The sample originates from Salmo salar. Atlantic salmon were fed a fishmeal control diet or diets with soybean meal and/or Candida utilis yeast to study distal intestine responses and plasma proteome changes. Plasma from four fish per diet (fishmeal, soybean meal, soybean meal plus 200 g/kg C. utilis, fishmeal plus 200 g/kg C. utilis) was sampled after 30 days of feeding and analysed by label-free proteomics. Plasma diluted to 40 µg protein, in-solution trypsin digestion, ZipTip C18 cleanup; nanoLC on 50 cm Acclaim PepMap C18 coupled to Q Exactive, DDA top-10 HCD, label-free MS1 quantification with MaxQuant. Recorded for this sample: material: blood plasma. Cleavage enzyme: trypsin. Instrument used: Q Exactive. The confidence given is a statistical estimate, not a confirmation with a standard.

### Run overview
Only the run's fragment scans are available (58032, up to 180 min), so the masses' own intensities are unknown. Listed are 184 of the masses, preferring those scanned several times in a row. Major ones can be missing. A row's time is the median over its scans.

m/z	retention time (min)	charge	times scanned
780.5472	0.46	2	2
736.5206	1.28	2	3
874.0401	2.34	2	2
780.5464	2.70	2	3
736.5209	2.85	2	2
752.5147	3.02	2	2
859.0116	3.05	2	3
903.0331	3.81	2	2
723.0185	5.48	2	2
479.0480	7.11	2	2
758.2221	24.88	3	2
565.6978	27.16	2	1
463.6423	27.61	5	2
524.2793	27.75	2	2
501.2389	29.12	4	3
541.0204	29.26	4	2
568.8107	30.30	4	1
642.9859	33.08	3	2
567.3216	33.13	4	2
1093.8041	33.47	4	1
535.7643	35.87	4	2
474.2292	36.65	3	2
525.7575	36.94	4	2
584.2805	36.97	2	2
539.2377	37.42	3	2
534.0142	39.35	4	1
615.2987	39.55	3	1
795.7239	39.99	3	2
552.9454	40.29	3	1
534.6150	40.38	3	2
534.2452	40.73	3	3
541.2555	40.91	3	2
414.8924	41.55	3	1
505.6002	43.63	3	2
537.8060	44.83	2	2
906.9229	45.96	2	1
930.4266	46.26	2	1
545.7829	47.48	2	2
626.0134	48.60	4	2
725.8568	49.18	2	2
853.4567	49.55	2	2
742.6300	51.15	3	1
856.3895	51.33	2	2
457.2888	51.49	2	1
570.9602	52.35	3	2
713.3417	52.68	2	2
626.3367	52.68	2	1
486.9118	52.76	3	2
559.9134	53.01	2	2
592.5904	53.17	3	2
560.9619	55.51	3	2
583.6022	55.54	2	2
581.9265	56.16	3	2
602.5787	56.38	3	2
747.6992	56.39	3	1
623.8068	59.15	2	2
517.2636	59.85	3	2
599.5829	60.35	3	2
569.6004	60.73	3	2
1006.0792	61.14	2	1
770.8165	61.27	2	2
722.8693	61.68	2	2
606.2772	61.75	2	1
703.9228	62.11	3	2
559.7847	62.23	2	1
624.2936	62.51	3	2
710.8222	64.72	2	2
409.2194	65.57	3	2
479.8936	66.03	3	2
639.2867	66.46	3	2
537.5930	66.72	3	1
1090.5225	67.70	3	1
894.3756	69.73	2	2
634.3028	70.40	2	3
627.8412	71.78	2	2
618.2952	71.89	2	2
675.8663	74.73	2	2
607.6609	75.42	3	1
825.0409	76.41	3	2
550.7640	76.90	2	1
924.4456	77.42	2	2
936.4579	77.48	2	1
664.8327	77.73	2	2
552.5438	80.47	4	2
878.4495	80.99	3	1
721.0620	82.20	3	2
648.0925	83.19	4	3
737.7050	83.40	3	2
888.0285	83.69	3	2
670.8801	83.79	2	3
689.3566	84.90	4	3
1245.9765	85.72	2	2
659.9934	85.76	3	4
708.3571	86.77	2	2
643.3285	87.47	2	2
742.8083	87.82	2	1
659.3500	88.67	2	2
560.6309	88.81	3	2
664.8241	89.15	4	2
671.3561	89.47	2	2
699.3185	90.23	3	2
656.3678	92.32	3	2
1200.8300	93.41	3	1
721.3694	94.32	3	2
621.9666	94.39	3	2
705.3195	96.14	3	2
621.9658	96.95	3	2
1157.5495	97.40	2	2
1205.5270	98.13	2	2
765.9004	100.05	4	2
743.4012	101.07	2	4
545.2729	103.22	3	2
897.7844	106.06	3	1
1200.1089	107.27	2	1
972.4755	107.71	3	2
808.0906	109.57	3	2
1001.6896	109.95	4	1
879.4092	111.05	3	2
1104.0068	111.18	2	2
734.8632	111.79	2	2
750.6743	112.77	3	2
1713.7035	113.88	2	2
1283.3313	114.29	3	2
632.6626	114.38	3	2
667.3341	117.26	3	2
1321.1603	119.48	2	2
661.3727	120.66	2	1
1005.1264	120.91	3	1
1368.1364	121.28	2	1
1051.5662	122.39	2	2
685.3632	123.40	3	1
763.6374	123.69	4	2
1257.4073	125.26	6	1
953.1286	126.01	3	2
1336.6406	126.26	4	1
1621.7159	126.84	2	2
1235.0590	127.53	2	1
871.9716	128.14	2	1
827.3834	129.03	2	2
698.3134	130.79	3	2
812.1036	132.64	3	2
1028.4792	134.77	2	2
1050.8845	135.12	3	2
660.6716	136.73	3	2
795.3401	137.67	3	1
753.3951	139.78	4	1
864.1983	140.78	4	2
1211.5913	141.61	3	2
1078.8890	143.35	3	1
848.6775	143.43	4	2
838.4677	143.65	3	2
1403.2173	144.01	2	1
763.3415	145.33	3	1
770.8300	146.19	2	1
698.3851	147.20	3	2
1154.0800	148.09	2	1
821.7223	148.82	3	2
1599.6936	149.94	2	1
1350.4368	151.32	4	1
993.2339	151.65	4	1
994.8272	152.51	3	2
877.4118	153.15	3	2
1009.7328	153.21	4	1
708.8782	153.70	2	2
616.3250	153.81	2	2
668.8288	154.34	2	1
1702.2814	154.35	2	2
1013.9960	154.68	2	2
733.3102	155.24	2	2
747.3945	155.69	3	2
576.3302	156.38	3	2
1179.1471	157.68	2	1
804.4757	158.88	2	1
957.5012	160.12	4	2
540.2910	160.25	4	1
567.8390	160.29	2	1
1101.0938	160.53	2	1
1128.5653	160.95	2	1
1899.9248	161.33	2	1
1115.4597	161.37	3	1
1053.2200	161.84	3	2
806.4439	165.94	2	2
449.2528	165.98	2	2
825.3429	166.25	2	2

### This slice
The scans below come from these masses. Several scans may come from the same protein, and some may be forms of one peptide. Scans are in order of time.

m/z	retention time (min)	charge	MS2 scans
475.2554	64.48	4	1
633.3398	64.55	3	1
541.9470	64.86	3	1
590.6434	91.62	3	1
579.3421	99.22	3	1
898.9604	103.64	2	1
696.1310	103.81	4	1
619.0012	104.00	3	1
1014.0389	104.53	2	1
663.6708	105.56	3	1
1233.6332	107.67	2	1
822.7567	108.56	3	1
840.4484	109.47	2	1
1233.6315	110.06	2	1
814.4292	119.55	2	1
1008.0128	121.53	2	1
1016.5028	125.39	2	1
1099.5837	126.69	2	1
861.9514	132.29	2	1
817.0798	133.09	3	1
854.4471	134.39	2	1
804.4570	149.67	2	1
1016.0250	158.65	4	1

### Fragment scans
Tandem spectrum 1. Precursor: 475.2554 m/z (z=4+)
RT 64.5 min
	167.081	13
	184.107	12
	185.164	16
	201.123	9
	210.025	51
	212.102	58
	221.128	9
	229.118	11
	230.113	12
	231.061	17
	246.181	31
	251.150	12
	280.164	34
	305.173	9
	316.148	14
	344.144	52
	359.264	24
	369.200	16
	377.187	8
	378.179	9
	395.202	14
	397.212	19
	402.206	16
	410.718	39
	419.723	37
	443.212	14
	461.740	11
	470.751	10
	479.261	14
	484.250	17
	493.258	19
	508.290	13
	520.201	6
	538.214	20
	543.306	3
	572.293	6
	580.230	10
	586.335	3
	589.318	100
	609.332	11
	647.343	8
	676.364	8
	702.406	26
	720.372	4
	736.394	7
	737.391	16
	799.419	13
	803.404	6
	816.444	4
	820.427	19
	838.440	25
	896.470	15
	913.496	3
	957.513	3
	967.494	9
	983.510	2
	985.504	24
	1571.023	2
Fragment assignments:
y2 +VK: 246.181
y3 +L: 359.264
y5 +N[+0.9840]D: 589.318
y6 +I: 702.406
y7 +N: 816.444
y8 +P: 913.496
b3 +KEH: 395.202
b4 +I: 508.290
b5 +T: 609.332
b5^2+: 305.173
b6 +Q: 737.391
b6^2+: 369.200
b7 +T: 838.440
b7^2+: 419.723
b8 +F: 985.504
b8^2+: 493.258
y5-17: 572.293
y7-17: 799.419
y8-17: 896.470
b3-17: 378.179
b6-17: 720.372
b7-18: 820.427
b7-18^2+: 410.718
b8-18: 967.494
b8-18^2+: 484.250
a8: 957.513
precursor-18^4+: 470.751
int(PN-28): 184.107
int(IN[+0.9840]-28): 201.123
int(PN): 212.102
int(IN[+0.9840]): 229.118
int(TQ): 230.113
int(N[+0.9840]D): 231.061
int(HI): 251.150
int(IN[+0.9840]D): 344.144
int(N[+0.9840]DLV): 443.212
What it could be: {"KEHITQTFPNIN[+0.9840]DLVK": "95%"}
Source protein: Complement C3 (LOC106595495, A0A1S3QRL5)

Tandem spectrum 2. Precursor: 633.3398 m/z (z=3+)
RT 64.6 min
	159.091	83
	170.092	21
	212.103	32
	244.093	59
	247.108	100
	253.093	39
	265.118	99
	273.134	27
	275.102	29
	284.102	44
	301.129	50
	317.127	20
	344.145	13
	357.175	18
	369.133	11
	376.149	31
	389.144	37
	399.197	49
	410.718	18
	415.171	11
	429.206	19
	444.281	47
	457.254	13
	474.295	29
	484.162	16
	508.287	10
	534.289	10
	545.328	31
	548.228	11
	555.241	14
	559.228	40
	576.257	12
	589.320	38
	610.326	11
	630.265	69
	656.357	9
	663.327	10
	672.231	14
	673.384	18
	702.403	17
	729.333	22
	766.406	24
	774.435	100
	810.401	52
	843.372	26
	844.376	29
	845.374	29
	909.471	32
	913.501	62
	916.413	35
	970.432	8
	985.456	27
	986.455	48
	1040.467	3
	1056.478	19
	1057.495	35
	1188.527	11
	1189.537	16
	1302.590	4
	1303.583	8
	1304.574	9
The same neutral mass as scan 1, at another charge and at about the same time. The peaks in common include that scan's b4, y5, y6 and y8.
Fragment assignments:
y4: 474.295
y5 +N[+0.9840]: 589.320
y6 +I: 702.403
y8 +PN: 913.501
y8^2+: 457.254
b4: 508.287
b7-18^2+: 410.718
What it could be: {"KEHITQTFPNIN[+0.9840]DLVK": "80%"}
Source protein: Complement C3 (LOC106595495, A0A1S3QRL5), if the peptide is right

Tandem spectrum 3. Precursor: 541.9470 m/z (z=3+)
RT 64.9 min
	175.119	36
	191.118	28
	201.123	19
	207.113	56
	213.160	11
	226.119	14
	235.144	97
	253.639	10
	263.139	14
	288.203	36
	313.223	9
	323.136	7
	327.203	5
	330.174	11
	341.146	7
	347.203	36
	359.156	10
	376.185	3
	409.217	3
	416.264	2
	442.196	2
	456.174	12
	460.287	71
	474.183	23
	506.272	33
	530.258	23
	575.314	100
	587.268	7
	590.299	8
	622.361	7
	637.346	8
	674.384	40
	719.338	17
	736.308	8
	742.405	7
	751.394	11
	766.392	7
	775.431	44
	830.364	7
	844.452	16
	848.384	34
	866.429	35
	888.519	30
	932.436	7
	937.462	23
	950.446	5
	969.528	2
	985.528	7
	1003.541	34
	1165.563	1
Fragment assignments:
y1 +R: 175.119
y3 +TA: 347.203
y4 +I: 460.287
y5 +D: 575.314
y6 +V: 674.384
y7 +T: 775.431
y8 +L: 888.519
y9 +D: 1003.541
b2 +YV: 263.139
b6: 736.308
b8 +LT: 950.446
y3-17: 330.174
y9-18: 985.528
b8-18: 932.436
a2: 235.144
int(TV): 201.123
int(DDK): 359.156
int(DDKD): 474.183
What it could be: {"YVDDKDLTVDITAR": "99%"}
Source protein: Complement C3 (LOC106595495, A0A1S3QRL5)

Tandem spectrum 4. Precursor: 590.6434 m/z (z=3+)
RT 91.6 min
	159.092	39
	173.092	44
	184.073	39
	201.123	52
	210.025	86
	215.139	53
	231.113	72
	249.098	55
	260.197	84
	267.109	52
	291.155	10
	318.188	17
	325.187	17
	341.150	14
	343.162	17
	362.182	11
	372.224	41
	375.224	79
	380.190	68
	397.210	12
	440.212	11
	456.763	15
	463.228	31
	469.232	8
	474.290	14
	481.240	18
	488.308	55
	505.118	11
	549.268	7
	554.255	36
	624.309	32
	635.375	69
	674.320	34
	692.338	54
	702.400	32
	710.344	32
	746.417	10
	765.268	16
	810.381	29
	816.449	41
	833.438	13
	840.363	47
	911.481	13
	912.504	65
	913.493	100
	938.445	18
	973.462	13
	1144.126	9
Against scan 1, this peptide measures about 128.08 Da lighter. Shared peaks include scan 1's y6, y7 and y8. Moved by the same mass: scan 1's b5 to 481.240 (b4 here), b7 to 710.344 (b6 here).
Fragment assignments:
y4: 474.290
y6 +IN[+0.9840]: 702.400
y7 +N: 816.449
y8 +P: 913.493
b2 +EH: 267.109
b3 +I: 380.190
b4 +T: 481.240
b6 +QT: 710.344
b2-18: 249.098
b3-18: 362.182
b4-18: 463.228
b6-18: 692.338
int(PNI): 325.187
int(NIN[+0.9840]): 343.162
int(PNIN[+0.9840]): 440.212
What it could be: {"EHITQTFPNIN[+0.9840]DLVK": "90%"}
Source protein: Complement C3 (LOC106595495, A0A1S3QRL5)

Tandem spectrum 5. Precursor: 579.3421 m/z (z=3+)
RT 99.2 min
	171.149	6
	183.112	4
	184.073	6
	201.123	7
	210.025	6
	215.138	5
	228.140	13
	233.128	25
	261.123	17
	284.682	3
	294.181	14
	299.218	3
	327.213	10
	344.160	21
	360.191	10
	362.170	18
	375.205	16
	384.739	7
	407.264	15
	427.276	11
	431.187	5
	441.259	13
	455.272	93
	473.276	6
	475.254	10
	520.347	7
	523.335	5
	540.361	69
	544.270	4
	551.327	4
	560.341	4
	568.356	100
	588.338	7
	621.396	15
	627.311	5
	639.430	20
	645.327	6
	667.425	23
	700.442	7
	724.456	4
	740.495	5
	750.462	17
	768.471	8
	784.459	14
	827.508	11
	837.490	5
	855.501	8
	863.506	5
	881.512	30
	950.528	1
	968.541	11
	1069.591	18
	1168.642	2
Fragment assignments:
y2 +FK: 294.181
y3 +L: 407.264
y4 +I: 520.347
y5 +T: 621.396
y6 +Y: 784.459
y7 +P: 881.512
y7^2+: 441.259
y8 +S: 968.541
y9 +T: 1069.591
b3 +RGI: 327.213
b4 +Q: 455.272
b4^2+: 228.140
b5 +I: 568.356
b5^2+: 284.682
b6 +V: 667.425
b7 +T: 768.471
b7^2+: 384.739
b8 +S: 855.501
y7-18: 863.506
y8-18: 950.528
b5-17: 551.327
b7-18: 750.462
b8-18: 837.490
a3: 299.218
a4: 427.276
a5: 540.361
a6: 639.430
a8: 827.508
int(VT-18): 183.112
int(VT): 201.123
int(TI): 215.138
int(PY-28): 233.128
int(PY): 261.123
int(PYT-18): 344.160
int(PYT): 362.170
int(PYTI): 475.254
int(PYTIL): 588.338
What it could be: {"RGIQIVTSPYTILFK": "99%"}
Source protein: Complement C3 (LOC106595495, A0A1S3QRL5)

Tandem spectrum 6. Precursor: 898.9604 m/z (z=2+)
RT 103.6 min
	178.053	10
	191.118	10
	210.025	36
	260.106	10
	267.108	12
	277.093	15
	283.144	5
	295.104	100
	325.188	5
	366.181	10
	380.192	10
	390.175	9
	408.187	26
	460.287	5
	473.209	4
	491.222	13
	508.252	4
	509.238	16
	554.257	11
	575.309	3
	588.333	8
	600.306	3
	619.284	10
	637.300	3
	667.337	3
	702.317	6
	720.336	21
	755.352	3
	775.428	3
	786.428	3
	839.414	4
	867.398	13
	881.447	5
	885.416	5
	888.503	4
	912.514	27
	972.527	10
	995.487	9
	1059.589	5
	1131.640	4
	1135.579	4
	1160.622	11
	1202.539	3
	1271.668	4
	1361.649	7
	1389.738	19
Fragment assignments:
y5: 588.333
y8 +PNI: 912.514
y9 +F: 1059.589
y10 +T: 1160.622
y12 +TQ: 1389.738
b2 +[+27.9949]-EH: 295.104
b3 +I: 408.187
b4 +T: 509.238
b5 +Q: 637.300
b7 +TF: 885.416
y11-17: 1271.668
b2-18: 277.093
b3-18: 390.175
b4-18: 491.222
b5-18: 619.284
b6-18: 720.336
b7-18: 867.398
a2: 267.108
a3: 380.192
int(PNI): 325.188
int(PNIND): 554.257
int(PNINDL): 667.337
What it could be: {"[+27.9949]-EHITQTFPNINDLVK": "85%"}
Source protein: Complement C3 (LOC106595495, A0A1S3QRL5)

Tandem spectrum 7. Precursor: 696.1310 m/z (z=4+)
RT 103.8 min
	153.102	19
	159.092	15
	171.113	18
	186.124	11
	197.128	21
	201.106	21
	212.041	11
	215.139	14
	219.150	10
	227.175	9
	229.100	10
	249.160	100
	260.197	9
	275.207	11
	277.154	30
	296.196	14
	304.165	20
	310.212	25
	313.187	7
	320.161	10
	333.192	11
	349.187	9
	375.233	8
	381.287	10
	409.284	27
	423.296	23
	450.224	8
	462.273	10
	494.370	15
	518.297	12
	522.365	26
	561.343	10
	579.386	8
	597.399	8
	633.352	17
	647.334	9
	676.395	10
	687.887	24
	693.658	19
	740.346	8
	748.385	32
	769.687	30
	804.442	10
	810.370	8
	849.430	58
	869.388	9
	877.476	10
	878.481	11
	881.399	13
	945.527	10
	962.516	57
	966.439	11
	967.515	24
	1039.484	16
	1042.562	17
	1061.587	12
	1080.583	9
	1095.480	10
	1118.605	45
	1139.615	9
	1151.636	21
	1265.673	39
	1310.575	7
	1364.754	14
Fragment assignments:
y2 +KK: 275.207
y4 +NE: 518.297
y5 +E: 647.334
y6 +T: 748.385
y7 +T: 849.430
y8 +I: 962.516
y9 +V: 1061.587
y10 +G: 1118.605
y11 +F: 1265.673
y11^2+: 633.352
y12 +V: 1364.754
b2 +YL: 277.154
b24^3+: 878.481
b5-18^2+: 304.165
a2: 249.160
int(GK): 186.124
int(IT-18): 197.128
int(IT): 215.139
int(GYV): 320.161
int(YGK): 349.187
int(LYGK): 462.273
What it could be: {"YLYGKIVTGTGYVVFGVITTENEKK as its M+2 isotope": "99%"}
Source protein: Complement C3 (LOC106595495, A0A1S3QRL5)

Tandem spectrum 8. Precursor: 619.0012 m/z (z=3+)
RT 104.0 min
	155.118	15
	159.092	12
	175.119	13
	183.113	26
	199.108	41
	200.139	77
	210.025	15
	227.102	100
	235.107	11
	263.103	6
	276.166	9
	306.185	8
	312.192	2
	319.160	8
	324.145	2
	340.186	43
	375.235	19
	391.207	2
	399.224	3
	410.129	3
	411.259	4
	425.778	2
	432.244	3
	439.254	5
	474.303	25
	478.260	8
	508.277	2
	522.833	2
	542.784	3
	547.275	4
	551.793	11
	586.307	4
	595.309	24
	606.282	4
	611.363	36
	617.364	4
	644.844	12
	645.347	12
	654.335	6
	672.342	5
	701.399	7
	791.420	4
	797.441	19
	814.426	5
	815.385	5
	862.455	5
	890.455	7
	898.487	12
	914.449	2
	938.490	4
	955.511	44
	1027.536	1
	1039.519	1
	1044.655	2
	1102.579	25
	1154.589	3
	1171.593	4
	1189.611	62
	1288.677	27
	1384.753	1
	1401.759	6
Fragment assignments:
y1 +R: 175.119
y2 +T: 276.166
y3 +V: 375.235
y4 +V: 474.303
y5 +H: 611.363
y5^2+: 306.185
y6 +W: 797.441
y6^2+: 399.224
y7 +T: 898.487
y8 +G: 955.511
y8^2+: 478.260
y9 +F: 1102.579
y9^2+: 551.793
y10 +S: 1189.611
y10^2+: 595.309
y11 +V: 1288.677
y11^2+: 644.844
y12 +I: 1401.759
y14^2+ +PE: 814.426
y8-17: 938.490
y9-18^2+: 542.784
y10-18: 1171.593
y10-18^2+: 586.307
y15-17^2+: 862.455
a2: 200.139
int(PE-28): 199.108
int(PE): 227.102
int(SF): 235.107
int(WH): 324.145
int(LPE): 340.186
int(PEIV): 439.254
imm(W): 159.092
y11^2+ isotope: 645.347
What it could be: {"NLPEIVSFGTWHVVTR": "99%"}
Source protein: Complement C3 (LOC106595495, A0A1S3QRL5)

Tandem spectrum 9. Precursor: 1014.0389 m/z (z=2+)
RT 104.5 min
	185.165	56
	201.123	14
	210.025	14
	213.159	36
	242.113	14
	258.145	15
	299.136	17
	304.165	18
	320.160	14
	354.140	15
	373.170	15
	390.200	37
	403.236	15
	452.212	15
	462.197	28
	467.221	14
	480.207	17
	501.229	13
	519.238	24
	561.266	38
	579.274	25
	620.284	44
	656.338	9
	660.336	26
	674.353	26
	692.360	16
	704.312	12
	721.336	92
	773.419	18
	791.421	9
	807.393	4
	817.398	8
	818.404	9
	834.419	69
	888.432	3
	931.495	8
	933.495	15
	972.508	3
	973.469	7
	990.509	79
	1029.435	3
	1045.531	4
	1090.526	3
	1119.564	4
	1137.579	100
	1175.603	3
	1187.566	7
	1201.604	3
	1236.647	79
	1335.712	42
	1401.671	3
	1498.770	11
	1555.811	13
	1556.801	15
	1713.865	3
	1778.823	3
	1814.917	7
Fragment assignments:
y3 +NEK: 390.200
y4 +E: 519.238
y5 +T: 620.284
y6 +T: 721.336
y7 +I: 834.419
y8 +V: 933.495
y9 +G: 990.509
y10 +F: 1137.579
y11 +V: 1236.647
y12 +V: 1335.712
y13 +Y: 1498.770
y14 +G: 1555.811
y16 +GT: 1713.865
y17 +T: 1814.917
b2 +IV: 213.159
b7: 692.360
b8 +V: 791.421
y2-18: 258.145
y3-17: 373.170
y4-18: 501.229
y6-17: 704.312
y7-17: 817.398
y9-18: 972.508
y9-17: 973.469
y10-18: 1119.564
b7-18: 674.353
b8-18: 773.419
a2: 185.165
int(VT): 201.123
int(VFG): 304.165
int(GYV): 320.160
int(VVFG): 403.236
What it could be: {"IVTGTGYVVFGVITTENEK": "99%"}
Source protein: Complement C3 (LOC106595495, A0A1S3QRL5)

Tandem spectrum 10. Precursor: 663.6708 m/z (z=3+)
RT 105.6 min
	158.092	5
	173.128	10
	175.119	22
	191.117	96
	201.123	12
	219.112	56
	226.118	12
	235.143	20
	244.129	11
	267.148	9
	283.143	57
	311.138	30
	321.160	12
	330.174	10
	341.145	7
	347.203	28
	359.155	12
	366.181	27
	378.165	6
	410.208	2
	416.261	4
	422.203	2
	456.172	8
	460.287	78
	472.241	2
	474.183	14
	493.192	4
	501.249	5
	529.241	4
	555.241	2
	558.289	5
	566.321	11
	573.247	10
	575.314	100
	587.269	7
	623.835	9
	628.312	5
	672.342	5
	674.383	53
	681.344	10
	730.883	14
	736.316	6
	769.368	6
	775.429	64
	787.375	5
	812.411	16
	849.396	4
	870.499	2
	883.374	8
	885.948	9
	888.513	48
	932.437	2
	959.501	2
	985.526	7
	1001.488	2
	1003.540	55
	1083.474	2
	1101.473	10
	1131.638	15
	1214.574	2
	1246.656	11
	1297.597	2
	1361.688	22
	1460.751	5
Relative to scan 3, this peptide measures about 365.17 Da heavier. The peaks in common include scan 3's y1, y3, y4, y5, y6, y7, y8 and y9. Moved by the same mass: that scan's b2 to 628.312 (b5 here).
Fragment assignments:
y1 +R: 175.119
y3 +TA: 347.203
y4 +I: 460.287
y5 +D: 575.314
y6 +V: 674.383
y7 +T: 775.429
y8 +L: 888.513
y9 +D: 1003.540
y10 +K: 1131.638
y10^2+: 566.321
y11 +D: 1246.656
y11^2+: 623.835
y12 +D: 1361.688
y12^2+: 681.344
y13 +V: 1460.751
y13^2+: 730.883
y14^2+ +Y: 812.411
y15^2+ +F: 885.948
b2 +AF: 219.112
b3 +F: 366.181
b4 +Y: 529.241
b5 +V: 628.312
b10: 1214.574
y1-17: 158.092
y3-17: 330.174
y5-17: 558.289
y8-18: 870.499
y9-18: 985.526
y12-18^2+: 672.342
b9-18: 1083.474
b11-18: 1297.597
a2: 191.117
a4: 501.249
int(TV-28): 173.128
int(TV): 201.123
int(DK): 244.129
int(FY-28): 283.143
int(FY): 311.138
int(DDK): 359.155
int(YVD): 378.165
int(FYV): 410.208
int(DKDL): 472.241
int(DDKD): 474.183
int(YVDD): 493.192
What it could be: {"AFFYVDDKDLTVDITAR": "99%"}
Source protein: Complement C3 (LOC106595495, A0A1S3QRL5)

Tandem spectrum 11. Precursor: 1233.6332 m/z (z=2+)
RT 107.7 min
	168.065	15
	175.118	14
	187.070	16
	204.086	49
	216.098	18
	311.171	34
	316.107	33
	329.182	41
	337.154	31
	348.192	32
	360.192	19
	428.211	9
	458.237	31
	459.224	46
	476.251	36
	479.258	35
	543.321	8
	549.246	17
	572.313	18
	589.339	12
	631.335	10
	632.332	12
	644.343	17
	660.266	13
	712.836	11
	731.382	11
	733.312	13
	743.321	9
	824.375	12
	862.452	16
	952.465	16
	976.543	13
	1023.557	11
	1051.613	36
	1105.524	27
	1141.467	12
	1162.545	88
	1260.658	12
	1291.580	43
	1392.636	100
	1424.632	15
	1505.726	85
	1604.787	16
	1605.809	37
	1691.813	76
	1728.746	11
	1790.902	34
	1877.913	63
Fragment assignments:
y1 +R: 175.118
y5: 632.332
y10: 1105.524
y11 +G: 1162.545
y12 +E: 1291.580
y13 +T: 1392.636
y14 +L: 1505.726
y16 +SV: 1691.813
y17 +V: 1790.902
y18 +S: 1877.913
b2 +QS: 216.098
b3 +I: 329.182
b4 +F: 476.251
b5 +I: 589.339
b8 +SVS: 862.452
b16: 1604.787
b3-18: 311.171
b4-18: 458.237
b4-17: 459.224
b5-17: 572.313
int(EG): 187.070
int(SIF): 348.192
What it could be: {"QSIFISVSVLTEGGGEMVEAEKR": "99%"}
Source protein: Complement C3 (LOC106595495, A0A1S3QRL5)

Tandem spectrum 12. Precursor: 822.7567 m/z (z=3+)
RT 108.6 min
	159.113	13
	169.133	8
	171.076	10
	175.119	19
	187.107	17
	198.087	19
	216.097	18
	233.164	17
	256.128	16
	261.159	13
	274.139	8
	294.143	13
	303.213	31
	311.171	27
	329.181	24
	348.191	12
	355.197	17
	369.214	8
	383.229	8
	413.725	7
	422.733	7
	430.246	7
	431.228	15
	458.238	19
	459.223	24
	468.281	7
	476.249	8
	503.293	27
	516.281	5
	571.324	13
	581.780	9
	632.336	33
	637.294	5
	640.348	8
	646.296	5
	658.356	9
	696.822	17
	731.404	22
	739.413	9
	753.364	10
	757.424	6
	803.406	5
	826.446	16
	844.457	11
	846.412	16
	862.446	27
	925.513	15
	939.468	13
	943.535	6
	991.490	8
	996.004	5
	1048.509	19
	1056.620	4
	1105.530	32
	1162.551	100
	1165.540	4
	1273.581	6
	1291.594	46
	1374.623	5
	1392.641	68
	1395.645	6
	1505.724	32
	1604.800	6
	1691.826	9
The same neutral mass as scan 11, in a different charge state. Shared peaks include scan 11's y1, y5, y10, y11, y12, y13, y14 and y16.
Fragment assignments:
y1 +R: 175.119
y2 +K: 303.213
y4 +AE: 503.293
y5 +E: 632.336
y6 +V: 731.404
y7 +M: 862.446
y8 +E: 991.490
y9 +G: 1048.509
y10 +G: 1105.530
y11 +G: 1162.551
y11^2+: 581.780
y12 +E: 1291.594
y12^2+: 646.296
y13 +T: 1392.641
y13^2+: 696.822
y14 +L: 1505.724
y14^2+: 753.364
y16 +SV: 1691.826
y16^2+: 846.412
y18^2+ +SV: 939.468
y19^2+ +I: 996.004
b2 +QS: 216.097
b3 +I: 329.181
b4 +F: 476.249
b16: 1604.800
y12-18: 1273.581
y12-18^2+: 637.294
y13-18: 1374.623
b2-18: 198.087
b3-18: 311.171
b4-18: 458.238
b4-17: 459.223
b5-18: 571.324
b6-18: 658.356
b7-18: 757.424
b8-18: 844.457
int(SV-28): 159.113
int(SV): 187.107
int(IF-28): 233.164
int(SVS-18): 256.128
int(IF): 261.159
int(SVS): 274.139
int(SIF): 348.191
What it could be: {"QSIFISVSVLTEGGGEMVEAEKR": "99%"}
Source protein: Complement C3 (LOC106595495, A0A1S3QRL5)

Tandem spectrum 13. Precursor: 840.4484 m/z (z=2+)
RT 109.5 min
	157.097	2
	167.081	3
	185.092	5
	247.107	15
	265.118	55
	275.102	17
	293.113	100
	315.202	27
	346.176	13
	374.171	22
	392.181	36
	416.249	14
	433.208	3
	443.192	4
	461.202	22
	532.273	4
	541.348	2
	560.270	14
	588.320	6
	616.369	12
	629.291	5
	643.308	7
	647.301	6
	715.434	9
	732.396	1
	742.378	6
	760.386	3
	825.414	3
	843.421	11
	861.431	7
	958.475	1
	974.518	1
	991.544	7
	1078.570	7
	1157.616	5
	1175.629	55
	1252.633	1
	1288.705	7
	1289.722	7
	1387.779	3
Fragment assignments:
y3 +PAK: 315.202
y4 +T: 416.249
y6 +SL: 616.369
y7 +V: 715.434
y9 +FE: 991.544
y10 +S: 1078.570
y11 +P: 1175.629
y11^2+: 588.320
y12 +L: 1288.705
y13 +V: 1387.779
b2 +EY: 293.113
b3 +V: 392.181
y9-17: 974.518
y11-18: 1157.616
b2-18: 275.102
b3-18: 374.171
a2: 265.118
int(PS-28): 157.097
int(PS-18): 167.081
int(PS): 185.092
int(PSFE): 461.202
int(PSFEV): 560.270
int(PSFEVS): 647.301
What it could be: {"EYVLPSFEVSLTPAK": "99%"}
Source protein: Complement C3 (LOC106595495, A0A1S3QRL5)

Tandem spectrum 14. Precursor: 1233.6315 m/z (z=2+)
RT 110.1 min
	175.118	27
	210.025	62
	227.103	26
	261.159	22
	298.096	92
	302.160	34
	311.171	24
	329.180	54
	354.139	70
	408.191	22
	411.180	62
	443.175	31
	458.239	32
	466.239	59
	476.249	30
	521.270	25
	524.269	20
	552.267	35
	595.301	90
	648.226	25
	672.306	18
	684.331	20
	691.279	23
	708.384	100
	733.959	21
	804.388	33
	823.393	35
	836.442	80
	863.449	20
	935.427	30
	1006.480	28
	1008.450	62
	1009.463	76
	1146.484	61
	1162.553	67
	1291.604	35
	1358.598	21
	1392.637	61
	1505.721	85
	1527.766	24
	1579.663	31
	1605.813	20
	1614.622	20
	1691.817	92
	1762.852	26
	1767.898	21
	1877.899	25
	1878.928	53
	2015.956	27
Same neutral mass as scan 12, at another charge. Shared peaks include that scan's b3, b4, y1, y11, y12, y13, y14 and y16.
Fragment assignments:
y1 +R: 175.118
y11: 1162.553
y12 +E: 1291.604
y13 +T: 1392.637
y14 +L: 1505.721
y16 +SV: 1691.817
y18 +SV: 1877.899
b3 +QSI: 329.180
b4 +F: 476.249
b3-18: 311.171
b4-18: 458.239
What it could be: {"QSIFISVSVLTEGGGEMVEAEKR": "90%"}
Source protein: Complement C3 (LOC106595495, A0A1S3QRL5)

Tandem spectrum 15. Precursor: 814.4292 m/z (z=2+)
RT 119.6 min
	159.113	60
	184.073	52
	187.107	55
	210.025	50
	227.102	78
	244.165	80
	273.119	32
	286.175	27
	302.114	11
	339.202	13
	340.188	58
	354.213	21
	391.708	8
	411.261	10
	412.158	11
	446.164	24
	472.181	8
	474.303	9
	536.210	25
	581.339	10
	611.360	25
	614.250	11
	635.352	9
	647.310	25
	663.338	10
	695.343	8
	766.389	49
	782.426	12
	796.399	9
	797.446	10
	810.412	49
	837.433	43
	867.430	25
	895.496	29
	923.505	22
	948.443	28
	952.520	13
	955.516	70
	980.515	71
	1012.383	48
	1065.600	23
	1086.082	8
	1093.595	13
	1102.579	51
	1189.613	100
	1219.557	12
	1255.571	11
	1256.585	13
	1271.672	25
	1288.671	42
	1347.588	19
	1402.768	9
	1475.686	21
Relative to scan 8, the neutral mass is about 227.14 Da lighter. Shared peaks include that scan's y4, y5, y6, y8, y9, y10 and y11.
Fragment assignments:
y4: 474.303
y5 +H: 611.360
y6 +W: 797.446
y8 +GT: 955.516
y9 +F: 1102.579
y10 +S: 1189.613
y11 +V: 1288.671
b2 +PE: 227.102
b3 +I: 340.188
y11-17: 1271.672
What it could be: {"PEIVSFGTWHVVTR": "99%"}
Source protein: Complement C3 (LOC106595495, A0A1S3QRL5)

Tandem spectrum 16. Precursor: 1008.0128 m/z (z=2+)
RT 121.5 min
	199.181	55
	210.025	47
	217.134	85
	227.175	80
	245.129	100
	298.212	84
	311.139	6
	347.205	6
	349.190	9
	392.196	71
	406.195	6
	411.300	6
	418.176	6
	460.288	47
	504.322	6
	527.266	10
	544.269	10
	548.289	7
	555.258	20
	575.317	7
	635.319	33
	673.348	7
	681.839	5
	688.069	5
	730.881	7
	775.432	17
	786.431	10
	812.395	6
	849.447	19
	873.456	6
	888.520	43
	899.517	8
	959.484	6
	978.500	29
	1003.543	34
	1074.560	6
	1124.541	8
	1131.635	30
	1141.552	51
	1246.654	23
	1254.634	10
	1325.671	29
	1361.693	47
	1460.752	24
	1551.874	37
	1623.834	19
Compared with scan 10, the neutral mass is about 26.02 Da heavier. Shared peaks include scan 10's y7, y8, y9, y10, y11, y12, y13 and y13^2+. Moved by the same mass: that scan's b2 to 245.129, b3 to 392.196, b4 to 555.258.
Fragment assignments:
y3 +TAR: 347.205
y4 +I: 460.288
y5 +D: 575.317
y7 +TV: 775.432
y8 +L: 888.520
y9 +D: 1003.543
y10 +K: 1131.635
y11 +D: 1246.654
y12 +D: 1361.693
y13 +V: 1460.752
y13^2+: 730.881
y14 +Y: 1623.834
y16^2+ +FF: 959.484
b2 +[+26.0157]-AF: 245.129
b3 +F: 392.196
b4 +Y: 555.258
a2: 217.134
a4: 527.266
int(FY): 311.139
What it could be: {"[+26.0157]-AFFYVDDKDLTVDITAR": "85%"}
Source protein: Complement C3 (LOC106595495, A0A1S3QRL5)

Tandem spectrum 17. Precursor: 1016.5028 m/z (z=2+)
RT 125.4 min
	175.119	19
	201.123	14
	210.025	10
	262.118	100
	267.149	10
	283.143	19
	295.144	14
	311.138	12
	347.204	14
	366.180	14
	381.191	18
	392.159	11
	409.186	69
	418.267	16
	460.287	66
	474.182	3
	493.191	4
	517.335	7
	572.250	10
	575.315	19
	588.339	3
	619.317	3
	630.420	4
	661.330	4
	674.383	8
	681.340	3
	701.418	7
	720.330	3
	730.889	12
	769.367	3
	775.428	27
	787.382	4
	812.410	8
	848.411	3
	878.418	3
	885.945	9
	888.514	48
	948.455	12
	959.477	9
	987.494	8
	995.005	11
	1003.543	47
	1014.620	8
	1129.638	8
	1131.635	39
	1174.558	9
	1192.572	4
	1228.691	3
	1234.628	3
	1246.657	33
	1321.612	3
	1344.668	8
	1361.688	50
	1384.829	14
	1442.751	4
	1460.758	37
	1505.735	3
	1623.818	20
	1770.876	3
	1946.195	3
Against scan 10, this peptide measures about 43.00 Da heavier. The peaks in common include scan 10's y9, y10, y11, y12, y13, y13^2+, y14^2+ and y15^2+. Shifted by that mass: that scan's b2 to 262.118, b3 to 409.186, b4 to 572.250.
Fragment assignments:
y1 +R: 175.119
y3 +TA: 347.204
y4 +I: 460.287
y5 +D: 575.315
y6 +V: 674.383
y7 +T: 775.428
y8 +L: 888.514
y9 +D: 1003.543
y10 +K: 1131.635
y11 +D: 1246.657
y12 +D: 1361.688
y13 +V: 1460.758
y13^2+: 730.889
y14 +Y: 1623.818
y14^2+: 812.410
y15 +F: 1770.876
y15^2+: 885.945
y16^2+ +F: 959.477
b2 +[+43.0058]-AF: 262.118
b3 +F: 409.186
b4 +Y: 572.250
y12-17: 1344.668
y13-18: 1442.751
a3: 381.191
int(TV): 201.123
int(FF-28): 267.149
int(FY-28): 283.143
int(FF): 295.144
int(FY): 311.138
int(DDKD): 474.182
int(YVDD): 493.191
What it could be: {"[+43.0058]-AFFYVDDKDLTVDITAR": "85%"}
Source protein: Complement C3 (LOC106595495, A0A1S3QRL5)

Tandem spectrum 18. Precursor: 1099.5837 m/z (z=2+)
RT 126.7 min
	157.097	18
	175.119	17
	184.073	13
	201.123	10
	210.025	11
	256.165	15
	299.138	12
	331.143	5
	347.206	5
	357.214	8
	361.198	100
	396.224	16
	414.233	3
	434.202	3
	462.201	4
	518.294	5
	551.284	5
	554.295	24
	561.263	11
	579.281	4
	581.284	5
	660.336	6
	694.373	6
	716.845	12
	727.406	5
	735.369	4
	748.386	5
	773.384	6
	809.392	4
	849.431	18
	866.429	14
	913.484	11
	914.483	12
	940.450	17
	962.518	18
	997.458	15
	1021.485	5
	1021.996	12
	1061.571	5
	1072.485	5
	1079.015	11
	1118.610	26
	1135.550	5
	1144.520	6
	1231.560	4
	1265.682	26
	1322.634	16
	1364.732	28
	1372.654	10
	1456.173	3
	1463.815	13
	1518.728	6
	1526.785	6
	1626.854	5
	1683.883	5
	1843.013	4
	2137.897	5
Fragment assignments:
y4: 518.294
y6 +TE: 748.386
y7 +T: 849.431
y8 +I: 962.518
y9 +V: 1061.571
y10 +G: 1118.610
y11 +F: 1265.682
y12 +V: 1364.732
y13 +V: 1463.815
y14 +Y: 1626.854
y15 +G: 1683.883
b1 +[+43.0058]-I: 157.097
b2 +V: 256.165
b3 +T: 357.214
b4 +G: 414.233
b7 +TGY: 735.369
y10-17^2+: 551.284
b4-18: 396.224
b6-18: 554.295
What it could be: {"[+43.0058]-IVTGTGYVVFGVITTENEKK": "90%"}
Source protein: Complement C3 (LOC106595495, A0A1S3QRL5)

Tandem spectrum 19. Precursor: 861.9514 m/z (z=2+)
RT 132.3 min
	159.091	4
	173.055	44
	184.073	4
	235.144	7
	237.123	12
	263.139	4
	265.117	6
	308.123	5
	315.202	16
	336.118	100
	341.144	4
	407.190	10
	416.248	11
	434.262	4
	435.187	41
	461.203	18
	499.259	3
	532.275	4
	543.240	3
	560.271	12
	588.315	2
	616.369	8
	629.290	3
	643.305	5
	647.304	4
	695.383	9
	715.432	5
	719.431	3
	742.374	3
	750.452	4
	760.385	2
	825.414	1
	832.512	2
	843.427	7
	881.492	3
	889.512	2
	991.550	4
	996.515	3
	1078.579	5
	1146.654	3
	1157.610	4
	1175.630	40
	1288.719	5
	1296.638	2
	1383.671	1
Against scan 13, the neutral mass is about 43.01 Da heavier. Recurring here: scan 13's y4, y6, y7, y9, y10, y11, y11^2+ and y12. Shifted by that mass: that scan's b2 to 336.118, b3 to 435.187.
Fragment assignments:
y3 +PAK: 315.202
y4 +T: 416.248
y6 +SL: 616.369
y7 +V: 715.432
y9 +FE: 991.550
y10 +S: 1078.579
y11 +P: 1175.630
y11^2+: 588.315
y12 +L: 1288.719
b1 +[+43.0058]-E: 173.055
b2 +Y: 336.118
b3 +V: 435.187
y11-18: 1157.610
a2: 308.123
a3: 407.190
int(YV-28): 235.144
int(YV): 263.139
int(PSFE): 461.203
int(PSFEV): 560.271
int(PSFEVS): 647.304
What it could be: {"[+43.0058]-EYVLPSFEVSLTPAK": "90%"}
Source protein: Complement C3 (LOC106595495, A0A1S3QRL5)

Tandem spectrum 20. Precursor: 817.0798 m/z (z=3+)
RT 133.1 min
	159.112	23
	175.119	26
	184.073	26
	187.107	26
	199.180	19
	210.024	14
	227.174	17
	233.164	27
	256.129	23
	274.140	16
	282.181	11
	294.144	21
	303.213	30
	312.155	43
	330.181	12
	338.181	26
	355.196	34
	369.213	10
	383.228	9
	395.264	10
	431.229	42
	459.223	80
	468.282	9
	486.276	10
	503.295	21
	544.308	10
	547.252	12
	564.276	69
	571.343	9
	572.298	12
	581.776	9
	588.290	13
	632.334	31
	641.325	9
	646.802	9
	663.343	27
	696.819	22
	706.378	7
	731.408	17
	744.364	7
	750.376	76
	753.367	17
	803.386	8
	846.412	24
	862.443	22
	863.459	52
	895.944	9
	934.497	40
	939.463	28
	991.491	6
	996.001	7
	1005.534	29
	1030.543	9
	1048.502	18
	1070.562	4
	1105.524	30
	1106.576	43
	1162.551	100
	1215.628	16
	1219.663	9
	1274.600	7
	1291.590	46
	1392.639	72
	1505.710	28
Relative to scan 12, the neutral mass is about 17.03 Da lighter. Recurring here: that scan's y12, y13, y13^2+, y14, y14^2+, y16^2+, y18^2+ and y19^2+. Shifted by that mass: that scan's b3 to 312.155, b4 to 459.223.
Fragment assignments:
y1 +R: 175.119
y2 +K: 303.213
y4 +AE: 503.295
y5 +E: 632.334
y6 +V: 731.408
y7 +M: 862.443
y8 +E: 991.491
y9 +G: 1048.502
y10 +G: 1105.524
y11 +G: 1162.551
y11^2+: 581.776
y12 +E: 1291.590
y13 +T: 1392.639
y13^2+: 696.819
y14 +L: 1505.710
y14^2+: 753.367
y16^2+ +SV: 846.412
y17^2+ +V: 895.944
y18^2+ +S: 939.463
y19^2+ +I: 996.001
b3 +[-17.0265]-QSI: 312.155
b4 +F: 459.223
b5 +I: 572.298
y14-18^2+: 744.364
b3-18: 294.144
b6-18: 641.325
a4: 431.229
a5: 544.308
int(SV-28): 159.112
int(SV): 187.107
int(SVS-18): 256.129
int(SVS): 274.140
What it could be: {"[-17.0265]-QSIFISVSVLTEGGGEMVEAEKR": "99%"}
Source protein: Complement C3 (LOC106595495, A0A1S3QRL5)

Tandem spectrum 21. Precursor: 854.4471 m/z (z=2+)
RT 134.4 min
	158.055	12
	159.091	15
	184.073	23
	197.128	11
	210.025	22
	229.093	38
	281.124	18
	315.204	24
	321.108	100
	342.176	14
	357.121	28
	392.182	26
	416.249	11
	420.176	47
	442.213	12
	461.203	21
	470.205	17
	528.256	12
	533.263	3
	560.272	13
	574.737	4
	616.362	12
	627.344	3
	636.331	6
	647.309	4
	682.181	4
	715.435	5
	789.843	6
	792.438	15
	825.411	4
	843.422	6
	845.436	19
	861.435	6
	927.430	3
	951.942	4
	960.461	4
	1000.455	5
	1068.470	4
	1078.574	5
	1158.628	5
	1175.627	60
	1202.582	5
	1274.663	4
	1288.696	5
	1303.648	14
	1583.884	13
Compared with scan 13, this peptide measures about 28.00 Da heavier. The peaks in common include that scan's y3, y4, y6, y7, y10, y11 and y12. Shifted by that mass: scan 13's b2 to 321.108, b3 to 420.176.
Fragment assignments:
y3 +PAK: 315.204
y4 +T: 416.249
y6 +SL: 616.362
y7 +V: 715.435
y10 +SFE: 1078.574
y11 +P: 1175.627
y12 +L: 1288.696
b2 +[+27.9949]-EY: 321.108
b3 +V: 420.176
b4 +L: 533.263
a3: 392.182
precursor-18^2+: 845.436
int(PSFE): 461.203
int(PSFEV): 560.272
What it could be: {"[+27.9949]-EYVLPSFEVSLTPAK": "90%"}
Source protein: Complement C3 (LOC106595495, A0A1S3QRL5)

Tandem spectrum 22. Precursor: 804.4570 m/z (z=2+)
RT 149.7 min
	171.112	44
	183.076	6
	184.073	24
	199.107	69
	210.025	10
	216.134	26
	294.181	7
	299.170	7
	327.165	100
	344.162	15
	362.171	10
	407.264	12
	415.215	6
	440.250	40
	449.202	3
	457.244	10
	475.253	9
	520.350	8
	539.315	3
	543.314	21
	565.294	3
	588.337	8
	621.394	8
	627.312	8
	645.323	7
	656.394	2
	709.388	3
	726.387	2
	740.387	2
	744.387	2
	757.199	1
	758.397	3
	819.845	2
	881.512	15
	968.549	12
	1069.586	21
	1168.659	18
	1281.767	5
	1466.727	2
Against scan 5, the neutral mass is about 128.11 Da lighter. Recurring here: scan 5's y2, y3, y4, y5, y7, y8 and y9. Shifted by that mass: that scan's b3 to 199.107 (b2 here), b4 to 327.165 (b3 here), b5 to 440.250 (b4 here), b6 to 539.315 (b5 here).
Fragment assignments:
y2 +FK: 294.181
y3 +L: 407.264
y4 +I: 520.350
y5 +T: 621.394
y7 +PY: 881.512
y8 +S: 968.549
y9 +T: 1069.586
y10 +V: 1168.659
b2 +[+27.9949]-GI: 199.107
b3 +Q: 327.165
b4 +I: 440.250
b5 +V: 539.315
b7-18: 709.388
a2: 171.112
a3: 299.170
int(PYT-18): 344.162
int(PYT): 362.171
int(TSPY): 449.202
int(PYTI): 475.253
int(PYTIL): 588.337
What it could be: {"[+27.9949]-GIQIVTSPYTILFK": "90%"}
Source protein: Complement C3 (LOC106595495, A0A1S3QRL5)

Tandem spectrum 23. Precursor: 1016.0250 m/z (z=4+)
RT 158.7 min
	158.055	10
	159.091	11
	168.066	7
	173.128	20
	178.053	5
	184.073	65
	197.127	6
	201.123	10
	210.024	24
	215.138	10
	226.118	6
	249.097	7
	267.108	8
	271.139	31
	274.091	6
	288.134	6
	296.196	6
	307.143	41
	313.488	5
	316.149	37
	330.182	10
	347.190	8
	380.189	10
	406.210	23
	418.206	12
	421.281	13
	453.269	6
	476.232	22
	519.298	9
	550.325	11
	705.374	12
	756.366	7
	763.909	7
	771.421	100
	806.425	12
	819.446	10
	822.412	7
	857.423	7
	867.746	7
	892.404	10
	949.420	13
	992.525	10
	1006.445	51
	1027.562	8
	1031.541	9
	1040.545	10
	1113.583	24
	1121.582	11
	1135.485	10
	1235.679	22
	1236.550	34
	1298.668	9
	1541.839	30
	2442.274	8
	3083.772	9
Fragment assignments:
y3 +AEK: 347.190
y4 +E: 476.232
y8: 892.404
y9 +G: 949.420
y10 +G: 1006.445
y11 +E: 1135.485
y12 +T: 1236.550
b2 +EH: 267.108
b3 +I: 380.189
b7: 857.423
b19^2+: 1113.583
b2-18: 249.097
b18-17^2+: 1031.541
What it could be: {"EHITQTFPNINDLVKQSIFISVSVLTEGGGEMVEAEK as its M+1 isotope": "85%"}
Source protein: Complement C3 (LOC106595495, A0A1S3QRL5)

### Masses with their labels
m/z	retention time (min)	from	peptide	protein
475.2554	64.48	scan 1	KEHITQTFPNIN[+0.9840]DLVK	Complement C3 (A0A1S3QRL5)
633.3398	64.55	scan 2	KEHITQTFPNIN[+0.9840]DLVK (uncertain)	Complement C3 (A0A1S3QRL5), if the peptide is right
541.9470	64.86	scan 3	YVDDKDLTVDITAR	Complement C3 (A0A1S3QRL5)
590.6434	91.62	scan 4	EHITQTFPNIN[+0.9840]DLVK	Complement C3 (A0A1S3QRL5)
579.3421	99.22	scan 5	RGIQIVTSPYTILFK	Complement C3 (A0A1S3QRL5)
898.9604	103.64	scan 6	[+27.9949]-EHITQTFPNINDLVK	Complement C3 (A0A1S3QRL5)
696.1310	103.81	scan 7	YLYGKIVTGTGYVVFGVITTENEKK as its M+2 isotope	Complement C3 (A0A1S3QRL5)
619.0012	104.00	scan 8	NLPEIVSFGTWHVVTR	Complement C3 (A0A1S3QRL5)
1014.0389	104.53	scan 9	IVTGTGYVVFGVITTENEK	Complement C3 (A0A1S3QRL5)
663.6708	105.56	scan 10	AFFYVDDKDLTVDITAR	Complement C3 (A0A1S3QRL5)
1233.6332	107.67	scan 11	QSIFISVSVLTEGGGEMVEAEKR	Complement C3 (A0A1S3QRL5)
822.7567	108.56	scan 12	QSIFISVSVLTEGGGEMVEAEKR	Complement C3 (A0A1S3QRL5)
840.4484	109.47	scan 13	EYVLPSFEVSLTPAK	Complement C3 (A0A1S3QRL5)
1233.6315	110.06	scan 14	QSIFISVSVLTEGGGEMVEAEKR	Complement C3 (A0A1S3QRL5)
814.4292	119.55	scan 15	PEIVSFGTWHVVTR	Complement C3 (A0A1S3QRL5)
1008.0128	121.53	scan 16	[+26.0157]-AFFYVDDKDLTVDITAR	Complement C3 (A0A1S3QRL5)
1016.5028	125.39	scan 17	[+43.0058]-AFFYVDDKDLTVDITAR	Complement C3 (A0A1S3QRL5)
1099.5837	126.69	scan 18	[+43.0058]-IVTGTGYVVFGVITTENEKK	Complement C3 (A0A1S3QRL5)
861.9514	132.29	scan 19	[+43.0058]-EYVLPSFEVSLTPAK	Complement C3 (A0A1S3QRL5)
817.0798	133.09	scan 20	[-17.0265]-QSIFISVSVLTEGGGEMVEAEKR	Complement C3 (A0A1S3QRL5)
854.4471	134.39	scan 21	[+27.9949]-EYVLPSFEVSLTPAK	Complement C3 (A0A1S3QRL5)
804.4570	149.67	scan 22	[+27.9949]-GIQIVTSPYTILFK	Complement C3 (A0A1S3QRL5)
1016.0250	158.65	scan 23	EHITQTFPNINDLVKQSIFISVSVLTEGGGEMVEAEK as its M+1 isotope	Complement C3 (A0A1S3QRL5)

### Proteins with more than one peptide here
- Scans 1, 3, 4, 5, 6, 7, 8, 9, 10, 11, 12, 13, 14, 15, 16, 17, 18, 19, 20, 21, 22 and 23: 14 peptides of Complement C3 (LOC106595495, A0A1S3QRL5). These scans cover residues 209-224, 241-297 and 319-371 of its 1664 residues. Scan 2 may belong here too.